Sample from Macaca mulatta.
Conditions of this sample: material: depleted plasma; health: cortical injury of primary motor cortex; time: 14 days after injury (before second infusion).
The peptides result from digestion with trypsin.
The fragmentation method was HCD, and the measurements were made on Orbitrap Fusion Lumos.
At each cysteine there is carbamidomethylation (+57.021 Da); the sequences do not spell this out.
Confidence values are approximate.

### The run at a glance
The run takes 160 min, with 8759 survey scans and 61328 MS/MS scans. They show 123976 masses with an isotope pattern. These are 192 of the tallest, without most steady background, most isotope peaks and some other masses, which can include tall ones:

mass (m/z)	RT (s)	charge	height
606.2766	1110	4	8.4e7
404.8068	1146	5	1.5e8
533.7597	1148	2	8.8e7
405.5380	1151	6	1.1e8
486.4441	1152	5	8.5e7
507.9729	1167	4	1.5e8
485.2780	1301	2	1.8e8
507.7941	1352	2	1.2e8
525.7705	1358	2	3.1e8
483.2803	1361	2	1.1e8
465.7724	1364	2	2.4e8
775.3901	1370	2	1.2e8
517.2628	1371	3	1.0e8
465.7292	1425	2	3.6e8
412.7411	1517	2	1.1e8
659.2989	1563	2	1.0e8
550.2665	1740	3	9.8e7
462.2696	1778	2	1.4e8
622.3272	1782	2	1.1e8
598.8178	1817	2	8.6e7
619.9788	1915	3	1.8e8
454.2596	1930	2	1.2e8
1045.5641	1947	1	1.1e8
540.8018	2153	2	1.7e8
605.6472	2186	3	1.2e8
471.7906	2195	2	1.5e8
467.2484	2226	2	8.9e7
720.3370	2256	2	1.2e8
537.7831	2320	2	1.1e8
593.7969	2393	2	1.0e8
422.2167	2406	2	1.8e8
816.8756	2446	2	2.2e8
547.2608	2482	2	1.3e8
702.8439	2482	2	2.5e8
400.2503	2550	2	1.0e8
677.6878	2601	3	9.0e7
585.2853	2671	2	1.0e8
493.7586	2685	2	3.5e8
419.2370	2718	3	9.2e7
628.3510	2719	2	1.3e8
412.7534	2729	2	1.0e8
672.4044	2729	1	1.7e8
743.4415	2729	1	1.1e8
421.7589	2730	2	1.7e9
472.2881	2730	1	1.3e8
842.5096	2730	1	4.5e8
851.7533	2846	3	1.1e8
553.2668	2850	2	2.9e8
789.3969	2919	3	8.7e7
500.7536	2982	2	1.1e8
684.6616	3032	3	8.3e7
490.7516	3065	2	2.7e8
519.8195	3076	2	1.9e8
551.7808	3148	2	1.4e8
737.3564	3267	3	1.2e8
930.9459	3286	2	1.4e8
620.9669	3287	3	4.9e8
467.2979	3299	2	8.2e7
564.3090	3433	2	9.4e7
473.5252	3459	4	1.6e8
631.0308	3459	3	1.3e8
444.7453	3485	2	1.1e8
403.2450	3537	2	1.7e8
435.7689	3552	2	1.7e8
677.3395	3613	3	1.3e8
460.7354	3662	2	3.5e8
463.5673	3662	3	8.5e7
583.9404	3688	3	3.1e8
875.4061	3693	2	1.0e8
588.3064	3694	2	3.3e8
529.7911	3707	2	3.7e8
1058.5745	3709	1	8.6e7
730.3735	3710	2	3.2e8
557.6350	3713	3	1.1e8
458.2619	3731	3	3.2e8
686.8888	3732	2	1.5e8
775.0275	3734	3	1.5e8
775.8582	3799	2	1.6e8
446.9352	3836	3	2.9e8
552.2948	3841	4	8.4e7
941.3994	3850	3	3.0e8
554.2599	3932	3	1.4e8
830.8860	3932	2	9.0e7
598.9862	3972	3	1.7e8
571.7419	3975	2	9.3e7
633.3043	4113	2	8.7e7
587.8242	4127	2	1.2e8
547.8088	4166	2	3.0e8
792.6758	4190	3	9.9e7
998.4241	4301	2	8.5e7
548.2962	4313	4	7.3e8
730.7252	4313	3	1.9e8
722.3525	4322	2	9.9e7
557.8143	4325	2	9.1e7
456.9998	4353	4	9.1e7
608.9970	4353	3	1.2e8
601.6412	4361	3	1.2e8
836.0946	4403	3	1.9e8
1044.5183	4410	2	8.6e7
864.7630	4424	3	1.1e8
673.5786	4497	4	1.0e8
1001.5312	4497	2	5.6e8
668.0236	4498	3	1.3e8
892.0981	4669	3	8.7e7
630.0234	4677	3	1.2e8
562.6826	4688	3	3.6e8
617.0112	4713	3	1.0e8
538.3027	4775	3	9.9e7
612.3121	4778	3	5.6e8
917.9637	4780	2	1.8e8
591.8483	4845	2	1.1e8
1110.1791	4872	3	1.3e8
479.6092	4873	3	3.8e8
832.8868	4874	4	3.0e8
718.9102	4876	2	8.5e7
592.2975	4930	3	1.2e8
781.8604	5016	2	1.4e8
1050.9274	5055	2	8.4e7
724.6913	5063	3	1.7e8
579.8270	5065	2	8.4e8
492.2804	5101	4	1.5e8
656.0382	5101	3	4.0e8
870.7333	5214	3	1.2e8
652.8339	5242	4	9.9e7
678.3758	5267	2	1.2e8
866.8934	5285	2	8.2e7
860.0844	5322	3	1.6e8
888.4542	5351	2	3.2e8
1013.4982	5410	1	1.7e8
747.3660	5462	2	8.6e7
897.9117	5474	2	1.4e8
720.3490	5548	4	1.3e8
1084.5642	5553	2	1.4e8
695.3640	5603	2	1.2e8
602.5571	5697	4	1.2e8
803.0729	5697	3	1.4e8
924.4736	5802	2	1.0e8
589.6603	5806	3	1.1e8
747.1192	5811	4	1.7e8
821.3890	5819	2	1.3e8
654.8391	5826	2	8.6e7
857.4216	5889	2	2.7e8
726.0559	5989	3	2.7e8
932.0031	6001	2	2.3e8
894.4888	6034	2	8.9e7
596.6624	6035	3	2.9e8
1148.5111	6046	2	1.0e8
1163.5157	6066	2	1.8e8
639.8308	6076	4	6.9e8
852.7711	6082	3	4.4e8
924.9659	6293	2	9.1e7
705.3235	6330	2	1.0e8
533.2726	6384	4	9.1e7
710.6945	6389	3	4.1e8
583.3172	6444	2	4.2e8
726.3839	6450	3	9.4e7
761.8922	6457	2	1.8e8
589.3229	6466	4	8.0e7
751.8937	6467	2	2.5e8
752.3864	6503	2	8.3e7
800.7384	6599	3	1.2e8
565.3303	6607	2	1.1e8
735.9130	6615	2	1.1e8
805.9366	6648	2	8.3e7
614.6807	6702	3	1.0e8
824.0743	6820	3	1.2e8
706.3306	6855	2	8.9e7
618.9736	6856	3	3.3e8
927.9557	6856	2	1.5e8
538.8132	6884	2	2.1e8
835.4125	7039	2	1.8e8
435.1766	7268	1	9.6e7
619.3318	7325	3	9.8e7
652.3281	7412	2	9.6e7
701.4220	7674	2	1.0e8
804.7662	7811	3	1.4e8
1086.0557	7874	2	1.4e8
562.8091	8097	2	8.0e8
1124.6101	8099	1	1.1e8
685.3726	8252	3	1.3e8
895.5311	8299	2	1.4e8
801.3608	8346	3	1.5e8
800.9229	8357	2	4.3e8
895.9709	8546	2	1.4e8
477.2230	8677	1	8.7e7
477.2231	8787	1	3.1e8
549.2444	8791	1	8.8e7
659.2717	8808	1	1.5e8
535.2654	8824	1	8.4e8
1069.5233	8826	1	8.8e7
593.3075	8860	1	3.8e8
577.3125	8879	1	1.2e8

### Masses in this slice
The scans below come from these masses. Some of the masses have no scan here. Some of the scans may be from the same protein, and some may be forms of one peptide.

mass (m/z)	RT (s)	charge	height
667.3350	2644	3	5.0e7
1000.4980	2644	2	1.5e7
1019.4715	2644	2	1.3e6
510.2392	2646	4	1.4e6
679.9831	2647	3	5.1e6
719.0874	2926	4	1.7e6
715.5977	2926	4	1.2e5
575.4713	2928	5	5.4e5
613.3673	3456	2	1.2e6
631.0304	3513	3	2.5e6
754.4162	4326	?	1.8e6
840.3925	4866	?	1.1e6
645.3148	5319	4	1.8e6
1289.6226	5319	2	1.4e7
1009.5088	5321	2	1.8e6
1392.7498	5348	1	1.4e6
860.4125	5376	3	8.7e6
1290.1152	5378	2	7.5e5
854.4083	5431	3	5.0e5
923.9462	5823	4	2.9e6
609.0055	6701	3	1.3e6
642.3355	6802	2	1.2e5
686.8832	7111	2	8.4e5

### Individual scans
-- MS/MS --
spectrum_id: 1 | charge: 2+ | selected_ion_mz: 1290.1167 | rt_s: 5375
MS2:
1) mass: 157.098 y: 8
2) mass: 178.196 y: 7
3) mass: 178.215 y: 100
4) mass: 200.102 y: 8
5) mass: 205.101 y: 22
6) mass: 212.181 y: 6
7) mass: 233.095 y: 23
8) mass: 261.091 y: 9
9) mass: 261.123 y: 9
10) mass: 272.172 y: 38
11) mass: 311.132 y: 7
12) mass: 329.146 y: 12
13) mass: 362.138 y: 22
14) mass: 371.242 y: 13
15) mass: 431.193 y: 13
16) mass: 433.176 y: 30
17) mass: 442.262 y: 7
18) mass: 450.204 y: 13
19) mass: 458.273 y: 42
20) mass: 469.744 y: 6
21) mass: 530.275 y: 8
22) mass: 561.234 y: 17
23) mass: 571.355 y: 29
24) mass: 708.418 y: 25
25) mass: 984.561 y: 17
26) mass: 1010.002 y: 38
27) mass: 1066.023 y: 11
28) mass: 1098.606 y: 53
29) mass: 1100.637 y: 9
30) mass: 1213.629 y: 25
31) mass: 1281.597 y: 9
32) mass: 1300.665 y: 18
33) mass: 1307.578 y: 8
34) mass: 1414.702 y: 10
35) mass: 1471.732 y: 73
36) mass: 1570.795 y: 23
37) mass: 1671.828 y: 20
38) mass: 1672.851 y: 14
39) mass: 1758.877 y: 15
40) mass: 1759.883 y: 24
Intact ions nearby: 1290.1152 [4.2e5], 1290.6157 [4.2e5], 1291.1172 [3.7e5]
Peak identities:
m/z 272.172: y(2) +PR
m/z 371.242: y(3) +V
m/z 458.273: y(4) +S
m/z 571.355: y(5) +L
m/z 708.418: y(6) +H
m/z 984.561: y(8) +YL
m/z 1098.606: y(9) +N
m/z 1213.629: y(10) +N(deam)
m/z 1300.665: y(11) +S
m/z 1414.702: y(12) +N
m/z 1471.732: y(13) +G
m/z 1570.795: y(14) +V
m/z 1671.828: y(15) +T
m/z 1758.877: y(16) +S
m/z 1010.002: y(18)^2+ +PY
m/z 233.095: b(2) +TM
m/z 362.138: b(3) +E
m/z 433.176: b(4) +A
m/z 561.234: b(5) +Q
m/z 205.101: a(2)
m/z 1281.597: parent-NH3^2+
m/z 157.098: internal-VG
m/z 200.102: internal-AQ
m/z 261.091: internal-ME
m/z 261.123: internal-PY
m/z 311.132: internal-EAQ-H2O
m/z 329.146: internal-EAQ
m/z 1759.883: y(16) M+1
Putative peptide: TMEAQPYSTVGNSN(deam)NYLHLSVPR
Conf.: 95%

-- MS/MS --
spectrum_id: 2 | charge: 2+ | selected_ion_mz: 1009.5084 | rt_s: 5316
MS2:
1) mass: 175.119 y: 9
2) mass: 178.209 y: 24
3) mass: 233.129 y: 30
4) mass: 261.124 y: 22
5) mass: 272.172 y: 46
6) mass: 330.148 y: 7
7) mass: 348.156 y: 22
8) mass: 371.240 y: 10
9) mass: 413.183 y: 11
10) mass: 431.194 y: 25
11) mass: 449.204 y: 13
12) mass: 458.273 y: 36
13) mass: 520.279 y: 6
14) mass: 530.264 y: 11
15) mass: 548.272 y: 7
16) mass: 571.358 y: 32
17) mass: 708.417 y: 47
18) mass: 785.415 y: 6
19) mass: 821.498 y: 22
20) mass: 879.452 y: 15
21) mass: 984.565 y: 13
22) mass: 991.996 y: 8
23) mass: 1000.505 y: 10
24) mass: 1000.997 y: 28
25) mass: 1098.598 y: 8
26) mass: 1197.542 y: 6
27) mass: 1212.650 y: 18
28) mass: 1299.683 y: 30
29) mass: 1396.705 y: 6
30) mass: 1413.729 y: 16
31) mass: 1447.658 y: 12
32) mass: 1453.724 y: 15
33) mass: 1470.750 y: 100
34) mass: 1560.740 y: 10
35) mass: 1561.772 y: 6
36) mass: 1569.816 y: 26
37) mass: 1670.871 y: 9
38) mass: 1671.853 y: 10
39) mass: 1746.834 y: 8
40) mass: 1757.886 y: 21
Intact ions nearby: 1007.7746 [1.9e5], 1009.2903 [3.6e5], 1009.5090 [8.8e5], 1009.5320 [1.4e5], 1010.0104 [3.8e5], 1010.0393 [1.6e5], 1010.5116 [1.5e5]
Compared with scan 1, this peptide measures about 561.22 Da lighter. Shared peaks include that scan's y(2), y(3), y(4), y(5), y(6), y(8) and y(9).
Peak identities:
m/z 175.119: y(1) +R
m/z 272.172: y(2) +P
m/z 371.240: y(3) +V
m/z 458.273: y(4) +S
m/z 571.358: y(5) +L
m/z 708.417: y(6) +H
m/z 821.498: y(7) +L
m/z 984.565: y(8) +Y
m/z 1098.598: y(9) +N
m/z 1212.650: y(10) +N
m/z 1299.683: y(11) +S
m/z 1413.729: y(12) +N
m/z 1470.750: y(13) +G
m/z 1569.816: y(14) +V
m/z 785.415: y(14)^2+
m/z 1670.871: y(15) +T
m/z 1757.886: y(16) +S
m/z 879.452: y(16)^2+
m/z 261.124: b(2) +PY
m/z 348.156: b(3) +S
m/z 449.204: b(4) +T
m/z 548.272: b(5) +V
m/z 1447.658: b(13)
m/z 1560.740: b(14) +L
m/z 1746.834: b(16) +SV
m/z 1396.705: y(12)-NH3
m/z 1453.724: y(13)-NH3
m/z 330.148: b(3)-H2O
m/z 431.194: b(4)-H2O
m/z 530.264: b(5)-H2O
m/z 233.129: a(2)
m/z 520.279: a(5)
m/z 1000.505: parent-H2O^2+
m/z 1000.997: parent-NH3^2+
Putative peptide: PYSTVGNSNNYLHLSVPR
Conf.: 99%

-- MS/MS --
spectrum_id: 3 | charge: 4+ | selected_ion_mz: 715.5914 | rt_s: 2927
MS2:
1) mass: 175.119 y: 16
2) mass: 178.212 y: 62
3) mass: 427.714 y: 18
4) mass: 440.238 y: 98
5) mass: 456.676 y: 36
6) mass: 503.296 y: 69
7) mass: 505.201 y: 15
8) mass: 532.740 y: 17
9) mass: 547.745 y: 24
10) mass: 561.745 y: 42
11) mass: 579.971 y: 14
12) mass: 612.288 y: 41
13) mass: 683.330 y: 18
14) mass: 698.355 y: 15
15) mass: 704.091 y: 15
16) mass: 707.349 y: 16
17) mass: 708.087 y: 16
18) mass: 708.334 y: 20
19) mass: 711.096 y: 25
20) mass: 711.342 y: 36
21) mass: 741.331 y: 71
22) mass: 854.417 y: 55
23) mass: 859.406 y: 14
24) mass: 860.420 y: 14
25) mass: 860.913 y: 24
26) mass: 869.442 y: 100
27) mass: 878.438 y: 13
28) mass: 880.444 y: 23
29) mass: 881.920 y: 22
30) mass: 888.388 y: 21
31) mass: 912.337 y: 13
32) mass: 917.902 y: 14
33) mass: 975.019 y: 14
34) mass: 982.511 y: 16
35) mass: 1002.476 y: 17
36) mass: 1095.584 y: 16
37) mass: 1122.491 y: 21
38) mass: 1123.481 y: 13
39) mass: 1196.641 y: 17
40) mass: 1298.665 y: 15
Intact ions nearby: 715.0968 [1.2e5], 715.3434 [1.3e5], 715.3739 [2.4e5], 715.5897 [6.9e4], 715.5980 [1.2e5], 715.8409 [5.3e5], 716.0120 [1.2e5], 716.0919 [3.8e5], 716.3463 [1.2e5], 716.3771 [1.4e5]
Peak identities:
m/z 175.119: y(1) +R
m/z 440.238: y(4) +HGA
m/z 612.288: y(6) +GD
m/z 741.331: y(7) +E
m/z 854.417: y(8) +I
m/z 427.714: y(8)^2+
m/z 982.511: y(9) +K
m/z 1095.584: y(10) +L
m/z 1196.641: y(11) +T
m/z 869.442: y(16)^2+
m/z 579.971: y(16)^3+
m/z 912.337: b(8)
m/z 456.676: b(8)^2+
m/z 505.201: b(9)^2+ +P
m/z 1122.491: b(10) +L
m/z 561.745: b(10)^2+
m/z 711.096: parent-H2O^4+
m/z 711.342: parent-NH3^4+
Putative peptide: SGQSEDRQPLPGQQMTLKIEGDHGAR with an aluminium ion in place of three protons (+23.958 Da); the site is not settled
Conf.: 40%

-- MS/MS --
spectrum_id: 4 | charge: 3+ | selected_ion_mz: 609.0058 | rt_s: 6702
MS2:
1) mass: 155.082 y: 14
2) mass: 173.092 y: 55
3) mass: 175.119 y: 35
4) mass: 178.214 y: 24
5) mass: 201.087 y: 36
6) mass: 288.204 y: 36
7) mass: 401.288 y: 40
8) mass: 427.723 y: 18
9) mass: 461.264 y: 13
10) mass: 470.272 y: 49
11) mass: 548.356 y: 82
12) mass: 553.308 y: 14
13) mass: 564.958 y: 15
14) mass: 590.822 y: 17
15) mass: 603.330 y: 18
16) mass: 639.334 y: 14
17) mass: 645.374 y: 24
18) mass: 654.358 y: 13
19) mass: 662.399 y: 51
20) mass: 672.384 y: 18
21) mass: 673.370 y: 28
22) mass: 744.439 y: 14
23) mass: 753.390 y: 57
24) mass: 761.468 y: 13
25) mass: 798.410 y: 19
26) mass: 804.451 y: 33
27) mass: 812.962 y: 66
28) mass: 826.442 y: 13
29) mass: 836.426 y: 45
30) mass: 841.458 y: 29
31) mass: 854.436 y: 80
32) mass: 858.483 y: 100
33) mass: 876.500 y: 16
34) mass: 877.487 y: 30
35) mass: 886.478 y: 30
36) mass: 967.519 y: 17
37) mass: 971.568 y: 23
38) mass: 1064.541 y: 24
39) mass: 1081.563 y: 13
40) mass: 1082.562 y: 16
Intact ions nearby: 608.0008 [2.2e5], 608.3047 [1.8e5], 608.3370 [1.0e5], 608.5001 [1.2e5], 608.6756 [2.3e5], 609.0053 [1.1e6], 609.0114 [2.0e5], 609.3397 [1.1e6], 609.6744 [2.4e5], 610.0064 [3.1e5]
Peak identities:
m/z 175.119: y(1) +R
m/z 288.204: y(2) +L
m/z 401.288: y(3) +L
m/z 548.356: y(4) +F
m/z 662.399: y(5) +N
m/z 761.468: y(6) +V
m/z 858.483: y(7) +N(-nh3)
m/z 971.568: y(8) +L
m/z 812.962: y(14)^2+
m/z 877.487: y(15)^2+ +E
m/z 201.087: b(2) +AE
m/z 470.272: b(4) +LR
m/z 753.390: b(7) +PGE
m/z 854.436: b(8) +T
m/z 427.723: b(8)^2+
m/z 967.519: b(9) +L
m/z 1064.541: b(10) +N(-nh3)
m/z 639.334: b(12)^2+ +VN
m/z 645.374: y(5)-NH3
m/z 744.439: y(6)-NH3
m/z 841.458: y(7)-NH3
m/z 804.451: y(14)-NH3^2+
m/z 836.426: b(8)-H2O
m/z 173.092: a(2)
m/z 826.442: a(8)
m/z 603.330: parent-NH3^3+
m/z 155.082: internal-PG
Putative peptide: AELRPGETLN(-nh3)VNFLLR
Conf.: 65%
Alternatives: AELRPGETLNVN(-nh3)FLLR (prob. 5%)

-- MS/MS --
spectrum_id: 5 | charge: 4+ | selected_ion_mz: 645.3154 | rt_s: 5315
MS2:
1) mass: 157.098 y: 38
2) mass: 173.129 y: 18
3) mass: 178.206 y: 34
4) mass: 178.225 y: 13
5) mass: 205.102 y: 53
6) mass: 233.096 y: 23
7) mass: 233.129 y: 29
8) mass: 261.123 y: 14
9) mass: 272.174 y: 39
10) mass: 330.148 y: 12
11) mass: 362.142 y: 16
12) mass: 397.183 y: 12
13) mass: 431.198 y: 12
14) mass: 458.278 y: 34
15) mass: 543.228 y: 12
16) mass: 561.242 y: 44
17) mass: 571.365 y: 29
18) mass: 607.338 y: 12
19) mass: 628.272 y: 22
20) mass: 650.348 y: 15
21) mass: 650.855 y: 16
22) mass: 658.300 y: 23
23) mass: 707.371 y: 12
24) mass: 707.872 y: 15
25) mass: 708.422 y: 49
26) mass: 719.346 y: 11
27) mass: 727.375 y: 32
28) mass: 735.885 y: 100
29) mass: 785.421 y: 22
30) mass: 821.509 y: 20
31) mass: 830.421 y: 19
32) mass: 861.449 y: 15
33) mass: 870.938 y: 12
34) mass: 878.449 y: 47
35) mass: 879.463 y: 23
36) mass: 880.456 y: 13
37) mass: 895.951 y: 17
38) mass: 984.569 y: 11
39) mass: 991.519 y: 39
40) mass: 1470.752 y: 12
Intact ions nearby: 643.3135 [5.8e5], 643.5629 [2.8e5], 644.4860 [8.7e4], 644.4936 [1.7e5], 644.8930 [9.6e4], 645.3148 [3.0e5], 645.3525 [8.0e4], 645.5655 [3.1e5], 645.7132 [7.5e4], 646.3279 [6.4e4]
Compared with scan 1, the neutral mass is about 0.99 Da lighter. Recurring here: scan 1's b(2), b(3), b(5), y(2), y(4), y(5), y(6) and y(8). Moved by the same mass: that scan's y(13) to 1470.752.
Peak identities:
m/z 272.174: y(2) +PR
m/z 458.278: y(4) +SV
m/z 571.365: y(5) +L
m/z 708.422: y(6) +H
m/z 821.509: y(7) +L
m/z 984.569: y(8) +Y
m/z 650.348: y(11)^2+ +SNN
m/z 707.371: y(12)^2+ +N
m/z 1470.752: y(13) +G
m/z 735.885: y(13)^2+
m/z 785.421: y(14)^2+ +V
m/z 879.463: y(16)^2+ +ST
m/z 233.096: b(2) +TM
m/z 362.142: b(3) +E
m/z 561.242: b(5) +AQ
m/z 658.300: b(6) +P
m/z 727.375: y(13)-NH3^2+
m/z 870.938: y(16)-NH3^2+
m/z 543.228: b(5)-H2O
m/z 205.102: a(2)
m/z 157.098: internal-VG
m/z 650.855: y(11)^2+ M+1
m/z 707.872: y(12)^2+ M+1
Putative peptide: TMEAQPYSTVGNSNNYLHLSVPR
Conf.: 99%

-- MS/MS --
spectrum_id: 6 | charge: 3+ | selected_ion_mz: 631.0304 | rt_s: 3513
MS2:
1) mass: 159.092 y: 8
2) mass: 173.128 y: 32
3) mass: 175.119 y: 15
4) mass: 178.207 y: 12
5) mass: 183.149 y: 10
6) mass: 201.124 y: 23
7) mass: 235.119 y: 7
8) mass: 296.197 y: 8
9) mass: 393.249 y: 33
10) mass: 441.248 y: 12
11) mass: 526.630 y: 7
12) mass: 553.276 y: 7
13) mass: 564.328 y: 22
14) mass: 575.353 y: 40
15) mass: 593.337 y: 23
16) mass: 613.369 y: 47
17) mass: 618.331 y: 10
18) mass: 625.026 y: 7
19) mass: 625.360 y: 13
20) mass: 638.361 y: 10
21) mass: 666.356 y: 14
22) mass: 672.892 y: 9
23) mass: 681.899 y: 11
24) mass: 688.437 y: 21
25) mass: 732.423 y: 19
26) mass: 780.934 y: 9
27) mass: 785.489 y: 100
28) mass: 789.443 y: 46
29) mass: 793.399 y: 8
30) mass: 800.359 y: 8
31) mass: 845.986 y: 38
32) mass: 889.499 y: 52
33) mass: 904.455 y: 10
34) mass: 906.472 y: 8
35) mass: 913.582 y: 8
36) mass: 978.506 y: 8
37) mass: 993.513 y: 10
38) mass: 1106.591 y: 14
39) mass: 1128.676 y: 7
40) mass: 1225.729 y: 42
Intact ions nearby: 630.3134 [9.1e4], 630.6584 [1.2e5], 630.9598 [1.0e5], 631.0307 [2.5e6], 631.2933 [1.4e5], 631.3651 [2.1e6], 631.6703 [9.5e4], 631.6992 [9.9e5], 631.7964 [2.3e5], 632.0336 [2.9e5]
Peak identities:
m/z 175.119: y(1) +R
m/z 575.353: y(5)
m/z 688.437: y(6) +L
m/z 785.489: y(7) +P
m/z 393.249: y(7)^2+
m/z 913.582: y(8) +K
m/z 1128.676: y(10) +SQ
m/z 1225.729: y(11) +P
m/z 613.369: y(11)^2+
m/z 681.899: y(12)^2+ +H
m/z 732.423: y(13)^2+ +T
m/z 789.443: y(14)^2+ +N
m/z 526.630: y(14)^3+
m/z 845.986: y(15)^2+ +I
m/z 564.328: y(15)^3+
m/z 889.499: y(16)^2+ +S
m/z 593.337: y(16)^3+
m/z 201.124: b(2) +LS
m/z 666.356: b(6)
m/z 978.506: b(9) +PSQ
m/z 1106.591: b(10) +K
m/z 672.892: y(12)-H2O^2+
m/z 780.934: y(14)-NH3^2+
m/z 296.197: b(3)-H2O
m/z 173.128: a(2)
m/z 638.361: a(6)
m/z 625.026: parent-H2O^3+
m/z 625.360: parent-NH3^3+
m/z 235.119: internal-HP
m/z 441.248: internal-PSQK
Putative peptide: LSINTHPSQKPLSITVR
Conf.: 99%

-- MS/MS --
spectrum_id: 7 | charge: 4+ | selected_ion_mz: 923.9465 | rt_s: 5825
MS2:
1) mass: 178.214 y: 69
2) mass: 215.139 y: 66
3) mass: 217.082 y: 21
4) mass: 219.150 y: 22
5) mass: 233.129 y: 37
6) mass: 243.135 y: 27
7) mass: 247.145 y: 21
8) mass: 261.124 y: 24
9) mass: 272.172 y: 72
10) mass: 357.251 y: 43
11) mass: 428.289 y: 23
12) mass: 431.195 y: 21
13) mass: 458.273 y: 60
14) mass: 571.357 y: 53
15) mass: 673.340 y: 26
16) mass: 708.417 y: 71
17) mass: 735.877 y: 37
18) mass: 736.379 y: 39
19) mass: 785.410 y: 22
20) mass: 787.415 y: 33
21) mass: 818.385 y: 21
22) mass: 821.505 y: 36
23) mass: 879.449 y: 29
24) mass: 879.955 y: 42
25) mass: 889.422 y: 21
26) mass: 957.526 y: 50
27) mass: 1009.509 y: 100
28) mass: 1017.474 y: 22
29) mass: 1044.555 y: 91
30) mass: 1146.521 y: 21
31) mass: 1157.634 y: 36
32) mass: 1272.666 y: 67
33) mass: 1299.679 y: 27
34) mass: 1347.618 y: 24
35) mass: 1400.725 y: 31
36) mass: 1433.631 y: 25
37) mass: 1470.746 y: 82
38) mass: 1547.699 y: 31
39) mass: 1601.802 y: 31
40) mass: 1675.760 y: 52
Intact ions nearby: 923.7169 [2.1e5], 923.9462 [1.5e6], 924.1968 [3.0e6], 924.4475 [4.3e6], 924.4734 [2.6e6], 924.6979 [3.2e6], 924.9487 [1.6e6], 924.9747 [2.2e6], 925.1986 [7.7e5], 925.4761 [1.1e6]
Against scan 5, the neutral mass is about 1114.52 Da heavier. Recurring here: scan 5's y(4), y(5), y(6), y(7), y(13), y(13)^2+, y(14)^2+ and y(16)^2+. Moved by the same mass: that scan's b(2) to 1347.618 (b(12) here), b(5) to 1675.760 (b(15) here).
Peak identities:
m/z 272.172: y(2) +PR
m/z 458.273: y(4) +SV
m/z 571.357: y(5) +L
m/z 708.417: y(6) +H
m/z 821.505: y(7) +L
m/z 1299.679: y(11)
m/z 1470.746: y(13) +GN
m/z 735.877: y(13)^2+
m/z 785.410: y(14)^2+ +V
m/z 879.449: y(16)^2+ +ST
m/z 1009.509: y(18)^2+ +PY
m/z 673.340: y(18)^3+
m/z 243.135: b(2) +EL
m/z 1347.618: b(12)
m/z 1547.699: b(14) +EA
m/z 1675.760: b(15) +Q
m/z 215.139: a(2)
m/z 217.082: internal-SE
m/z 233.129: internal-PY-CO
m/z 261.124: internal-PY
m/z 736.379: y(13)^2+ M+1
m/z 879.955: y(16)^2+ M+1
Putative peptide: ELSEAEQATRTMEAQPYSTVGNSNNYLHLSVPR
Conf.: 90%
Probably co-isolated: VFSNGADLSGITEEAPLK [z=2] - b(2) 247.145, y(3) 357.251, y(4) 428.289, y(7) 787.415, y(9) 957.526, y(10) 1044.555, y(12) 1272.666, y(14) 1400.725, y(16) 1601.802

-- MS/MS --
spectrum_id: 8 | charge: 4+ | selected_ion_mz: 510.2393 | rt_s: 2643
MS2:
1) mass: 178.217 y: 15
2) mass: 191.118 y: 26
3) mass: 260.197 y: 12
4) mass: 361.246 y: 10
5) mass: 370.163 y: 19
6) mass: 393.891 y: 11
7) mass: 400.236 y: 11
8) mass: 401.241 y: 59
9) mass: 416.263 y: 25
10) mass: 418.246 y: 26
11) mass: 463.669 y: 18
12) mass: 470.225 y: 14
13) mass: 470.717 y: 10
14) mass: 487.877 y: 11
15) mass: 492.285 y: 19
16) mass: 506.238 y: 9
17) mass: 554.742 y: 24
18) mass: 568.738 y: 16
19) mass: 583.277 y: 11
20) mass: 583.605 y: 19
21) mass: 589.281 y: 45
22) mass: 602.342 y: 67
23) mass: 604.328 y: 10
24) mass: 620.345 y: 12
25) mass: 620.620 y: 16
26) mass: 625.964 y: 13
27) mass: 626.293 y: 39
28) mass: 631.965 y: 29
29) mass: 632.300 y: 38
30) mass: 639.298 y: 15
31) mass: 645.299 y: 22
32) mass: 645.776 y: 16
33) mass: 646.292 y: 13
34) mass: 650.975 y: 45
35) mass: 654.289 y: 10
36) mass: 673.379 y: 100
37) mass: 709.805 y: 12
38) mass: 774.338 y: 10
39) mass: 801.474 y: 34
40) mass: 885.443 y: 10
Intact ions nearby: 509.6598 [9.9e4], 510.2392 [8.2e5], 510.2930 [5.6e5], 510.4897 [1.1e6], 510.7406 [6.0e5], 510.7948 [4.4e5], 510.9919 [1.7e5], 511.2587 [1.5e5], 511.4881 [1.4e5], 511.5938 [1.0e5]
Peak identities:
m/z 260.197: y(2) +LK
m/z 361.246: y(3) +T
m/z 492.285: y(4) +M
m/z 620.345: y(5) +Q
m/z 589.281: y(15)^3+
m/z 631.965: y(16)^3+ +Q
m/z 650.975: y(17)^3+ +G
m/z 463.669: b(8)^2+
m/z 568.738: b(10)^2+ +PL
m/z 645.776: b(12)^2+ +PG
m/z 709.805: b(13)^2+ +Q
m/z 632.300: y(16)^3+ M+1
Putative peptide: SGQSEDRQPLPGQQMTLK plus a calcium ion in place of two protons (+37.947 Da), site not determined
Conf.: 90%

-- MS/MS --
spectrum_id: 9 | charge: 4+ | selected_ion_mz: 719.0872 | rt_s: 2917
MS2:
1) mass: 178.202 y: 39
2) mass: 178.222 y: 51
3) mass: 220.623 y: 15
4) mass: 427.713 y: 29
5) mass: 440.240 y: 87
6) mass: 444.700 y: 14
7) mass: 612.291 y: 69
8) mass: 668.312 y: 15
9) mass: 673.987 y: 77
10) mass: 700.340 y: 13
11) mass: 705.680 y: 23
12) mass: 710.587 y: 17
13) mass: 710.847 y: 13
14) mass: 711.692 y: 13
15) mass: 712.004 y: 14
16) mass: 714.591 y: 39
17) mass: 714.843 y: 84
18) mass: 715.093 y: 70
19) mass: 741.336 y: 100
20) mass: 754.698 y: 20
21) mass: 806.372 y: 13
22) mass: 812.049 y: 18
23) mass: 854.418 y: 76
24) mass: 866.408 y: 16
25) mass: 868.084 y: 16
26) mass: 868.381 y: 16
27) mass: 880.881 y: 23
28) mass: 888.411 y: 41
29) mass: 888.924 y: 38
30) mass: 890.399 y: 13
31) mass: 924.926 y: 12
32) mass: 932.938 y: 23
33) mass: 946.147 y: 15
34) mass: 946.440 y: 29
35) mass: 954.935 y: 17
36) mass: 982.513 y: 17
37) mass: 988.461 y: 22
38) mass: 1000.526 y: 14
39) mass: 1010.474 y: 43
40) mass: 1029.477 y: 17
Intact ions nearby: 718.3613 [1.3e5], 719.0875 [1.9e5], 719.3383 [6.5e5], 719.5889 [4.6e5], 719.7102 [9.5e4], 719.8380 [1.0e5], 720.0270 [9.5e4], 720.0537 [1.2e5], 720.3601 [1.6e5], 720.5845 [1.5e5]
Peak identities: -
Putative peptide: unidentified

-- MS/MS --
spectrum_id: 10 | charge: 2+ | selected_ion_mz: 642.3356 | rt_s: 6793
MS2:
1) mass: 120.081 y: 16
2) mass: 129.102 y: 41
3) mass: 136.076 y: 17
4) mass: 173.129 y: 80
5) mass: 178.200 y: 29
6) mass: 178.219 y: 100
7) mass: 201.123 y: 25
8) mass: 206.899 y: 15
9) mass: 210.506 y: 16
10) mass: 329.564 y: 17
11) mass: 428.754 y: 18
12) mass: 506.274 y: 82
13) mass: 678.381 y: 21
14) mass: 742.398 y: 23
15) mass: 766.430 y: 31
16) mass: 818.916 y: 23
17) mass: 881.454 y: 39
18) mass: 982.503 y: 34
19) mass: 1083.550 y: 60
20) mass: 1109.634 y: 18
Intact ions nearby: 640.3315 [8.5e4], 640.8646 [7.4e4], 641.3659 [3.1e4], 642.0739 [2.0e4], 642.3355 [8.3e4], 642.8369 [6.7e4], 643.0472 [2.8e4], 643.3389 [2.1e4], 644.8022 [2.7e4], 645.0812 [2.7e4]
Peak identities:
m/z 506.274: y(4)
m/z 766.430: y(6) +FI
m/z 881.454: y(7) +D
m/z 982.503: y(8) +T
m/z 1083.550: y(9) +T
m/z 201.123: b(2) +SI
m/z 173.129: a(2)
m/z 120.081: imm. F
Putative peptide: SITTDFIPSFR
Conf.: 99%

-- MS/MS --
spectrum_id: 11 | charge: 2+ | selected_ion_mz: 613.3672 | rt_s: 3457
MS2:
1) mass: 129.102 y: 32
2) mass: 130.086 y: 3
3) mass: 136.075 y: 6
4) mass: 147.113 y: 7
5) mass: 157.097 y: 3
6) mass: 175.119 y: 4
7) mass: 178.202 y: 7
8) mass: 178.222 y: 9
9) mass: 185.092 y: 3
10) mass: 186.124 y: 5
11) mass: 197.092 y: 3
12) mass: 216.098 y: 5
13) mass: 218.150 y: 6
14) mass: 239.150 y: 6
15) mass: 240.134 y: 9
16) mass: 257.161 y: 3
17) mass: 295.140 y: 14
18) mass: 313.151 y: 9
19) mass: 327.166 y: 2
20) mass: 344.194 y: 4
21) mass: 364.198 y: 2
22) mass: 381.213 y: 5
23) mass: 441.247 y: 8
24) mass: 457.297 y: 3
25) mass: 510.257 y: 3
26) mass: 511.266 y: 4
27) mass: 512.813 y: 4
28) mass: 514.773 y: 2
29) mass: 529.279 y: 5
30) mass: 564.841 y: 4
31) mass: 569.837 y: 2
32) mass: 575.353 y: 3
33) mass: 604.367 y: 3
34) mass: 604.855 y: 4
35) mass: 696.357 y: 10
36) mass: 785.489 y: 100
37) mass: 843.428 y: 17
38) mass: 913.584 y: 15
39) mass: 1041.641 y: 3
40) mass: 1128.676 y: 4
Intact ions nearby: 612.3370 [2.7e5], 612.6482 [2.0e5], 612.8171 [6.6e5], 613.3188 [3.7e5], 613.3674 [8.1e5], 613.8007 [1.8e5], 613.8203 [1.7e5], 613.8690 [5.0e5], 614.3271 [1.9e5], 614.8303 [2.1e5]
Relative to scan 6, the neutral mass is about 665.35 Da lighter. Recurring here: that scan's y(1), y(5), y(7), y(8) and y(10). Shifted by that mass: that scan's b(9) to 313.151 (b(3) here), b(10) to 441.247 (b(4) here).
Peak identities:
m/z 175.119: y(1) +R
m/z 575.353: y(5)
m/z 785.489: y(7) +PL
m/z 913.584: y(8) +K
m/z 457.297: y(8)^2+
m/z 1041.641: y(9) +Q
m/z 1128.676: y(10) +S
m/z 564.841: y(10)^2+
m/z 185.092: b(2) +PS
m/z 313.151: b(3) +Q
m/z 441.247: b(4) +K
m/z 257.161: y(2)-NH3
m/z 512.813: y(9)-NH3^2+
m/z 295.140: b(3)-H2O
m/z 157.097: a(2)
m/z 604.367: parent-H2O^2+
m/z 604.855: parent-NH3^2+
m/z 216.098: internal-SQ
m/z 344.194: internal-SQK
Putative peptide: PSQKPLSITVR
Conf.: 99%

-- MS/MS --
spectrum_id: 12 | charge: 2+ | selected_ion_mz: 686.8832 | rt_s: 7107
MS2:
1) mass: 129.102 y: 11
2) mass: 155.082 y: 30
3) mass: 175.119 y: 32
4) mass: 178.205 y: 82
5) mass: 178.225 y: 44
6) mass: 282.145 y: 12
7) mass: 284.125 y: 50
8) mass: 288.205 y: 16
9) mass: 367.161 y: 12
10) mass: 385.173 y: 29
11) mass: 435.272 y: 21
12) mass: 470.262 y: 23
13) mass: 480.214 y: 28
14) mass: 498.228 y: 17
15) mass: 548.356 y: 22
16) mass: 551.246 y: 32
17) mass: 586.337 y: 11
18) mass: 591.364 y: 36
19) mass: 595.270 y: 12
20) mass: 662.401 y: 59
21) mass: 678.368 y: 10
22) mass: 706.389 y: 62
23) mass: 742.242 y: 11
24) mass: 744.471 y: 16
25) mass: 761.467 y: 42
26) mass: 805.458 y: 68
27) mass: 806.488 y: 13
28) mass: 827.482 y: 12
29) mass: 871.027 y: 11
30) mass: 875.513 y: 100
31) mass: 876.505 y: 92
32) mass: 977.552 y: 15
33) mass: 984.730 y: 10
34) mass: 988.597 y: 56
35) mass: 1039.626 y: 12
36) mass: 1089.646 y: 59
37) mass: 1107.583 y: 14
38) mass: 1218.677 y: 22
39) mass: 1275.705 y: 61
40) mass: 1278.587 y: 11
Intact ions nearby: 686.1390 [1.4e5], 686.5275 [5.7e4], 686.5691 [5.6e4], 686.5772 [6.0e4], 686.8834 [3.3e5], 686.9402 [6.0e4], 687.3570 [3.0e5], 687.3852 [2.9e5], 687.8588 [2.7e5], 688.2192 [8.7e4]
Peak identities:
m/z 175.119: y(1) +R
m/z 288.205: y(2) +L
m/z 548.356: y(4) +FL
m/z 662.401: y(5) +N
m/z 761.467: y(6) +V
m/z 875.513: y(7) +N
m/z 988.597: y(8) +L
m/z 1089.646: y(9) +T
m/z 1218.677: y(10) +E
m/z 1275.705: y(11) +G
m/z 155.082: b(2) +PG
m/z 284.125: b(3) +E
m/z 385.173: b(4) +T
m/z 367.161: b(4)-H2O
m/z 595.270: b(6)-NH3
m/z 678.368: parent-NH3^2+
Putative peptide: PGETLNVNFLLR
Conf.: 99%

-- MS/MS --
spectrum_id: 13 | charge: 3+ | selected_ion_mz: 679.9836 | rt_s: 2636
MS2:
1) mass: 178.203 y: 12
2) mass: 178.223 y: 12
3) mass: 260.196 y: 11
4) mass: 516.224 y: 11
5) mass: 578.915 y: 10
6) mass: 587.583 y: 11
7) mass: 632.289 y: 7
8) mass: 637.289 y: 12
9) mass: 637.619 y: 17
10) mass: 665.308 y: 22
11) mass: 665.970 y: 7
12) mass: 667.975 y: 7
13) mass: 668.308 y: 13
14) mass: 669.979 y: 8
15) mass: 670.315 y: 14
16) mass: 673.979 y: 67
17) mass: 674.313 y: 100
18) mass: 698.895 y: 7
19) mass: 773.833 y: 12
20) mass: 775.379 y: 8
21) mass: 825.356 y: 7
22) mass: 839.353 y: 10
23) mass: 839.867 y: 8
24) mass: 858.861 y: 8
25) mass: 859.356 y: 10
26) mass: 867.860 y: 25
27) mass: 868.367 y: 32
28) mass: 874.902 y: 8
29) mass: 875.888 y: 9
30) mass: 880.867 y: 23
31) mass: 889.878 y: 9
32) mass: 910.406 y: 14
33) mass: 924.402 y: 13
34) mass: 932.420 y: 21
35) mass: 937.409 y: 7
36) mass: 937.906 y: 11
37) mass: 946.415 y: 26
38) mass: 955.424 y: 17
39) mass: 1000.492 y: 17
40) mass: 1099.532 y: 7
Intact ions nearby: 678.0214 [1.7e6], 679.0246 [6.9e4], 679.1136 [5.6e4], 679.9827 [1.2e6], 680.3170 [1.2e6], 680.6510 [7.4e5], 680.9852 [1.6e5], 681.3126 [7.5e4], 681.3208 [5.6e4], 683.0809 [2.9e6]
Peak identities:
m/z 260.196: y(2) +LK
m/z 698.895: y(12)^2+
m/z 775.379: y(13)^2+ +D(ca)
m/z 773.833: b(14)^2+
m/z 839.353: b(15)^2+ +M
m/z 889.878: b(16)^2+ +T
m/z 946.415: b(17)^2+ +L
m/z 874.902: y(15)-NH3^2+
m/z 880.867: b(16)-H2O^2+
m/z 937.409: b(17)-H2O^2+
m/z 937.906: b(17)-NH3^2+
m/z 673.979: parent-H2O^3+
m/z 674.313: parent-NH3^3+
Putative peptide: SGQSEDRQPLPGQQMTLK with a calcium ion in place of two protons (+37.947 Da) (unlocalised)
Conf.: 35%

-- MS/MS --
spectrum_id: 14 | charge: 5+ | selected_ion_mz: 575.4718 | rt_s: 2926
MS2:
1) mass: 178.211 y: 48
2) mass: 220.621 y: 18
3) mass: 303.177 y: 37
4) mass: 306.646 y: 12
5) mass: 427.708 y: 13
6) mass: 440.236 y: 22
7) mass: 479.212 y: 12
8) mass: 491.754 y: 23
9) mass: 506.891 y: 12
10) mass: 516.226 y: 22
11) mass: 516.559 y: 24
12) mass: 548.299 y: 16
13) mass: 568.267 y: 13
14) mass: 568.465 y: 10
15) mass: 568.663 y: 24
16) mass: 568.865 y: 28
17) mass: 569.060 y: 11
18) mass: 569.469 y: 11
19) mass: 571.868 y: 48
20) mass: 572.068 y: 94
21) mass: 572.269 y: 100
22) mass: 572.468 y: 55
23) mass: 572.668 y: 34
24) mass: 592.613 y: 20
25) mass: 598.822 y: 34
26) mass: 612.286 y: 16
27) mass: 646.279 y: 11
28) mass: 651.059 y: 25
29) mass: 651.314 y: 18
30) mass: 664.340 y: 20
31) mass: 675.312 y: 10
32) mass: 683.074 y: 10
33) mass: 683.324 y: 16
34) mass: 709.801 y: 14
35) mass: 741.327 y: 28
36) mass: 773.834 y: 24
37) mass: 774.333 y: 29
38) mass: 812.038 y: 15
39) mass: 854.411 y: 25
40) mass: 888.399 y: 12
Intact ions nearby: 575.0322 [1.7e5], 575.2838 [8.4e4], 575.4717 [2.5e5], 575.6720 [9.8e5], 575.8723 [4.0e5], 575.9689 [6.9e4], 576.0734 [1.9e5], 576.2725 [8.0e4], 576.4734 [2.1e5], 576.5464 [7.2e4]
Peak identities: -
Putative peptide: unknown

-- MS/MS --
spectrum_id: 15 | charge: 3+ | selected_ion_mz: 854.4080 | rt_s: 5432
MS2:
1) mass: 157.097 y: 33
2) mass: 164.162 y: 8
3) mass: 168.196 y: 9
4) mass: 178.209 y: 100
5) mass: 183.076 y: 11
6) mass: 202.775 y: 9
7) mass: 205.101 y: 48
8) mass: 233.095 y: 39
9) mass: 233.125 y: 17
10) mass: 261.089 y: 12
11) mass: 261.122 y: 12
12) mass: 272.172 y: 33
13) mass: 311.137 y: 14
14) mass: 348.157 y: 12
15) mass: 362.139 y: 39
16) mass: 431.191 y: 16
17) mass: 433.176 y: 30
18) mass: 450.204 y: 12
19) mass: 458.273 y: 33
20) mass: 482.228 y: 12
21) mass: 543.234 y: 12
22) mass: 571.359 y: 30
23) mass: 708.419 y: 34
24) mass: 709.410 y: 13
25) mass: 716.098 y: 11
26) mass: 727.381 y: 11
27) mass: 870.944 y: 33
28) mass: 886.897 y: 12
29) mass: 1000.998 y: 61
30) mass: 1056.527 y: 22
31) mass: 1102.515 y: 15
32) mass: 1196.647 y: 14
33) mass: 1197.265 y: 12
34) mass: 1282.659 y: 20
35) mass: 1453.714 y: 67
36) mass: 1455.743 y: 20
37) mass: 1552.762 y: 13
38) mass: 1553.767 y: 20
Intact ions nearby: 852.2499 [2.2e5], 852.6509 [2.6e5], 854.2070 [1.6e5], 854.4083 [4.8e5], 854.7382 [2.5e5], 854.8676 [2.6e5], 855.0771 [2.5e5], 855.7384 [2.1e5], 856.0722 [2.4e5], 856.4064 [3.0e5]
Peak identities:
m/z 272.172: y(2) +PR
m/z 458.273: y(4) +SV
m/z 571.359: y(5) +L
m/z 708.419: y(6) +H
m/z 1282.659: y(11)
m/z 1453.714: y(13) +GN
m/z 870.944: y(16)^2+ +STV
m/z 1000.998: y(18)^2+ +PY
m/z 233.095: b(2) +TM
m/z 362.139: b(3) +E
m/z 433.176: b(4) +A
m/z 205.101: a(2)
m/z 157.097: internal-VG
m/z 261.089: internal-ME
m/z 261.122: internal-PY
m/z 348.157: internal-PYS
Putative peptide: TMEAQPYSTVGNSN(-nh3)NYLHLSVPR
Conf.: 30%
Alternatives: TMEAQPYSTVGNSNN(-nh3)YLHLSVPR (prob. 30%); TMEAQPYSTVGN(-nh3)SNNYLHLSVPR (prob. 10%)

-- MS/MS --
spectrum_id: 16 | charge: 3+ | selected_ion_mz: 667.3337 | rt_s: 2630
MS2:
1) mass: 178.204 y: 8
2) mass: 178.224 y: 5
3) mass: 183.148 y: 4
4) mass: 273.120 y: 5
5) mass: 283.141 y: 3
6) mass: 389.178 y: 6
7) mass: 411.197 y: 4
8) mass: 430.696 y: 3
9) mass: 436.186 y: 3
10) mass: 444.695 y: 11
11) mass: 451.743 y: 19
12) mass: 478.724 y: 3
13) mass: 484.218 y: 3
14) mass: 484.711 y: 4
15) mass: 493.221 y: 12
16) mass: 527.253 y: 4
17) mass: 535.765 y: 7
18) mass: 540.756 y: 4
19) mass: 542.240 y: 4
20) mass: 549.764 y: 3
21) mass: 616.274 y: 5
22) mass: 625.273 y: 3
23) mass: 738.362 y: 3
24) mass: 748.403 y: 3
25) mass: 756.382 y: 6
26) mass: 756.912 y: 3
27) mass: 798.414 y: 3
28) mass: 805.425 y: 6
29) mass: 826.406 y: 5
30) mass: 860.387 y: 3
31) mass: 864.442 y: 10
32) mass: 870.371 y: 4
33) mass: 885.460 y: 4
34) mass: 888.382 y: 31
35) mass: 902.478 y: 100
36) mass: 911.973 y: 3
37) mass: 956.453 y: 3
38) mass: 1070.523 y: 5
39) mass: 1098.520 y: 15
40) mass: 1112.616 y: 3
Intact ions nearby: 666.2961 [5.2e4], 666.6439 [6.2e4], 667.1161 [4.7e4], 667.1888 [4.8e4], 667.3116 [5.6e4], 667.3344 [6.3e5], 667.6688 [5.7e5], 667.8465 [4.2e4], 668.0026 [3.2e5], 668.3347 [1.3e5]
Peak identities:
m/z 748.403: y(6)
m/z 805.425: y(7) +G
m/z 902.478: y(8) +P
m/z 451.743: y(8)^2+
m/z 1112.616: y(10) +PL
m/z 864.442: y(15)^2+
m/z 273.120: b(3) +SGQ
m/z 888.382: b(8)
m/z 444.695: b(8)^2+
m/z 493.221: b(9)^2+ +P
m/z 1098.520: b(10) +L
m/z 549.764: b(10)^2+
m/z 885.460: y(8)-NH3
m/z 870.371: b(8)-H2O
m/z 436.186: b(8)-NH3^2+
m/z 484.218: b(9)-H2O^2+
m/z 484.711: b(9)-NH3^2+
m/z 540.756: b(10)-H2O^2+
m/z 860.387: a(8)
m/z 1070.523: a(10)
m/z 283.141: internal-PGQ
m/z 411.197: internal-PGQQ
m/z 542.240: internal-PGQQM
Putative peptide: SGQSEDRQPLPGQQMTLK
Conf.: 90%

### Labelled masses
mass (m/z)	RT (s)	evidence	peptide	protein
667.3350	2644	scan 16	SGQSEDRQPLPGQQMTLK	Complement C3 (H9EXI6)
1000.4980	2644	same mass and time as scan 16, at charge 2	SGQSEDRQPLPGQQMTLK	Complement C3 (H9EXI6)
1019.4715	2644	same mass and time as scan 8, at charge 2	SGQSEDRQPLPGQQMTLK and a calcium ion in place of two protons (+37.947 Da), position not fixed by the fragments	Complement C3 (H9EXI6)
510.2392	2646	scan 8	SGQSEDRQPLPGQQMTLK with a calcium ion in place of two protons (+37.947 Da); the site is not settled	Complement C3 (H9EXI6)
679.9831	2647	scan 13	SGQSEDRQPLPGQQMTLK + a calcium ion in place of two protons (+37.947 Da) (site open) (only a guess)	Complement C3 (H9EXI6), if the peptide is right
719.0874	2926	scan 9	no label	-
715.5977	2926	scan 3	SGQSEDRQPLPGQQMTLKIEGDHGAR + an aluminium ion in place of three protons (+23.958 Da) (site open) (only a guess)	Complement C3 (H9EXI6), if the peptide is right
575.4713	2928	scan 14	no label	-
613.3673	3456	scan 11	PSQKPLSITVR	Complement C3 (H9EXI6)
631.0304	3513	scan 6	LSINTHPSQKPLSITVR	Complement C3 (H9EXI6)
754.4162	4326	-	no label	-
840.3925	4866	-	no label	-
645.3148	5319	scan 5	TMEAQPYSTVGNSNNYLHLSVPR	Complement C3 (H9EXI6)
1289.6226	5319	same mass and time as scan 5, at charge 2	TMEAQPYSTVGNSNNYLHLSVPR	Complement C3 (H9EXI6)
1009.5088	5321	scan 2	PYSTVGNSNNYLHLSVPR	Complement C3 (H9EXI6)
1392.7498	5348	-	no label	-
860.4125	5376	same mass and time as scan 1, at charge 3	TMEAQPYSTVGNSN(deam)NYLHLSVPR	Complement C3 (H9EXI6)
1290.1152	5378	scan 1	TMEAQPYSTVGNSN(deam)NYLHLSVPR	Complement C3 (H9EXI6)
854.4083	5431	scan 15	TMEAQPYSTVGNSN(-nh3)NYLHLSVPR (only a guess)	Complement C3 (H9EXI6), if the peptide is right
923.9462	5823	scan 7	ELSEAEQATRTMEAQPYSTVGNSNNYLHLSVPR	Complement C3 (H9EXI6)
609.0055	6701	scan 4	AELRPGETLN(-nh3)VNFLLR (uncertain)	Complement C3 (H9EXI6), if the peptide is right
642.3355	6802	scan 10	SITTDFIPSFR	Complement C3 (H9EXI6)
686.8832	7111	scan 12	PGETLNVNFLLR	Complement C3 (H9EXI6)

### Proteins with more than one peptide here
- Scans 1, 2, 5, 6, 7, 8, 10, 11, 12 and 16: 8 peptides of Complement C3 (C3, H9EXI6). These scans cover residues 409-425, 430-462, 467-478, 520-530 and 567-584 of its 1663 residues. Scans 3, 4, 13 and 15 may belong here too.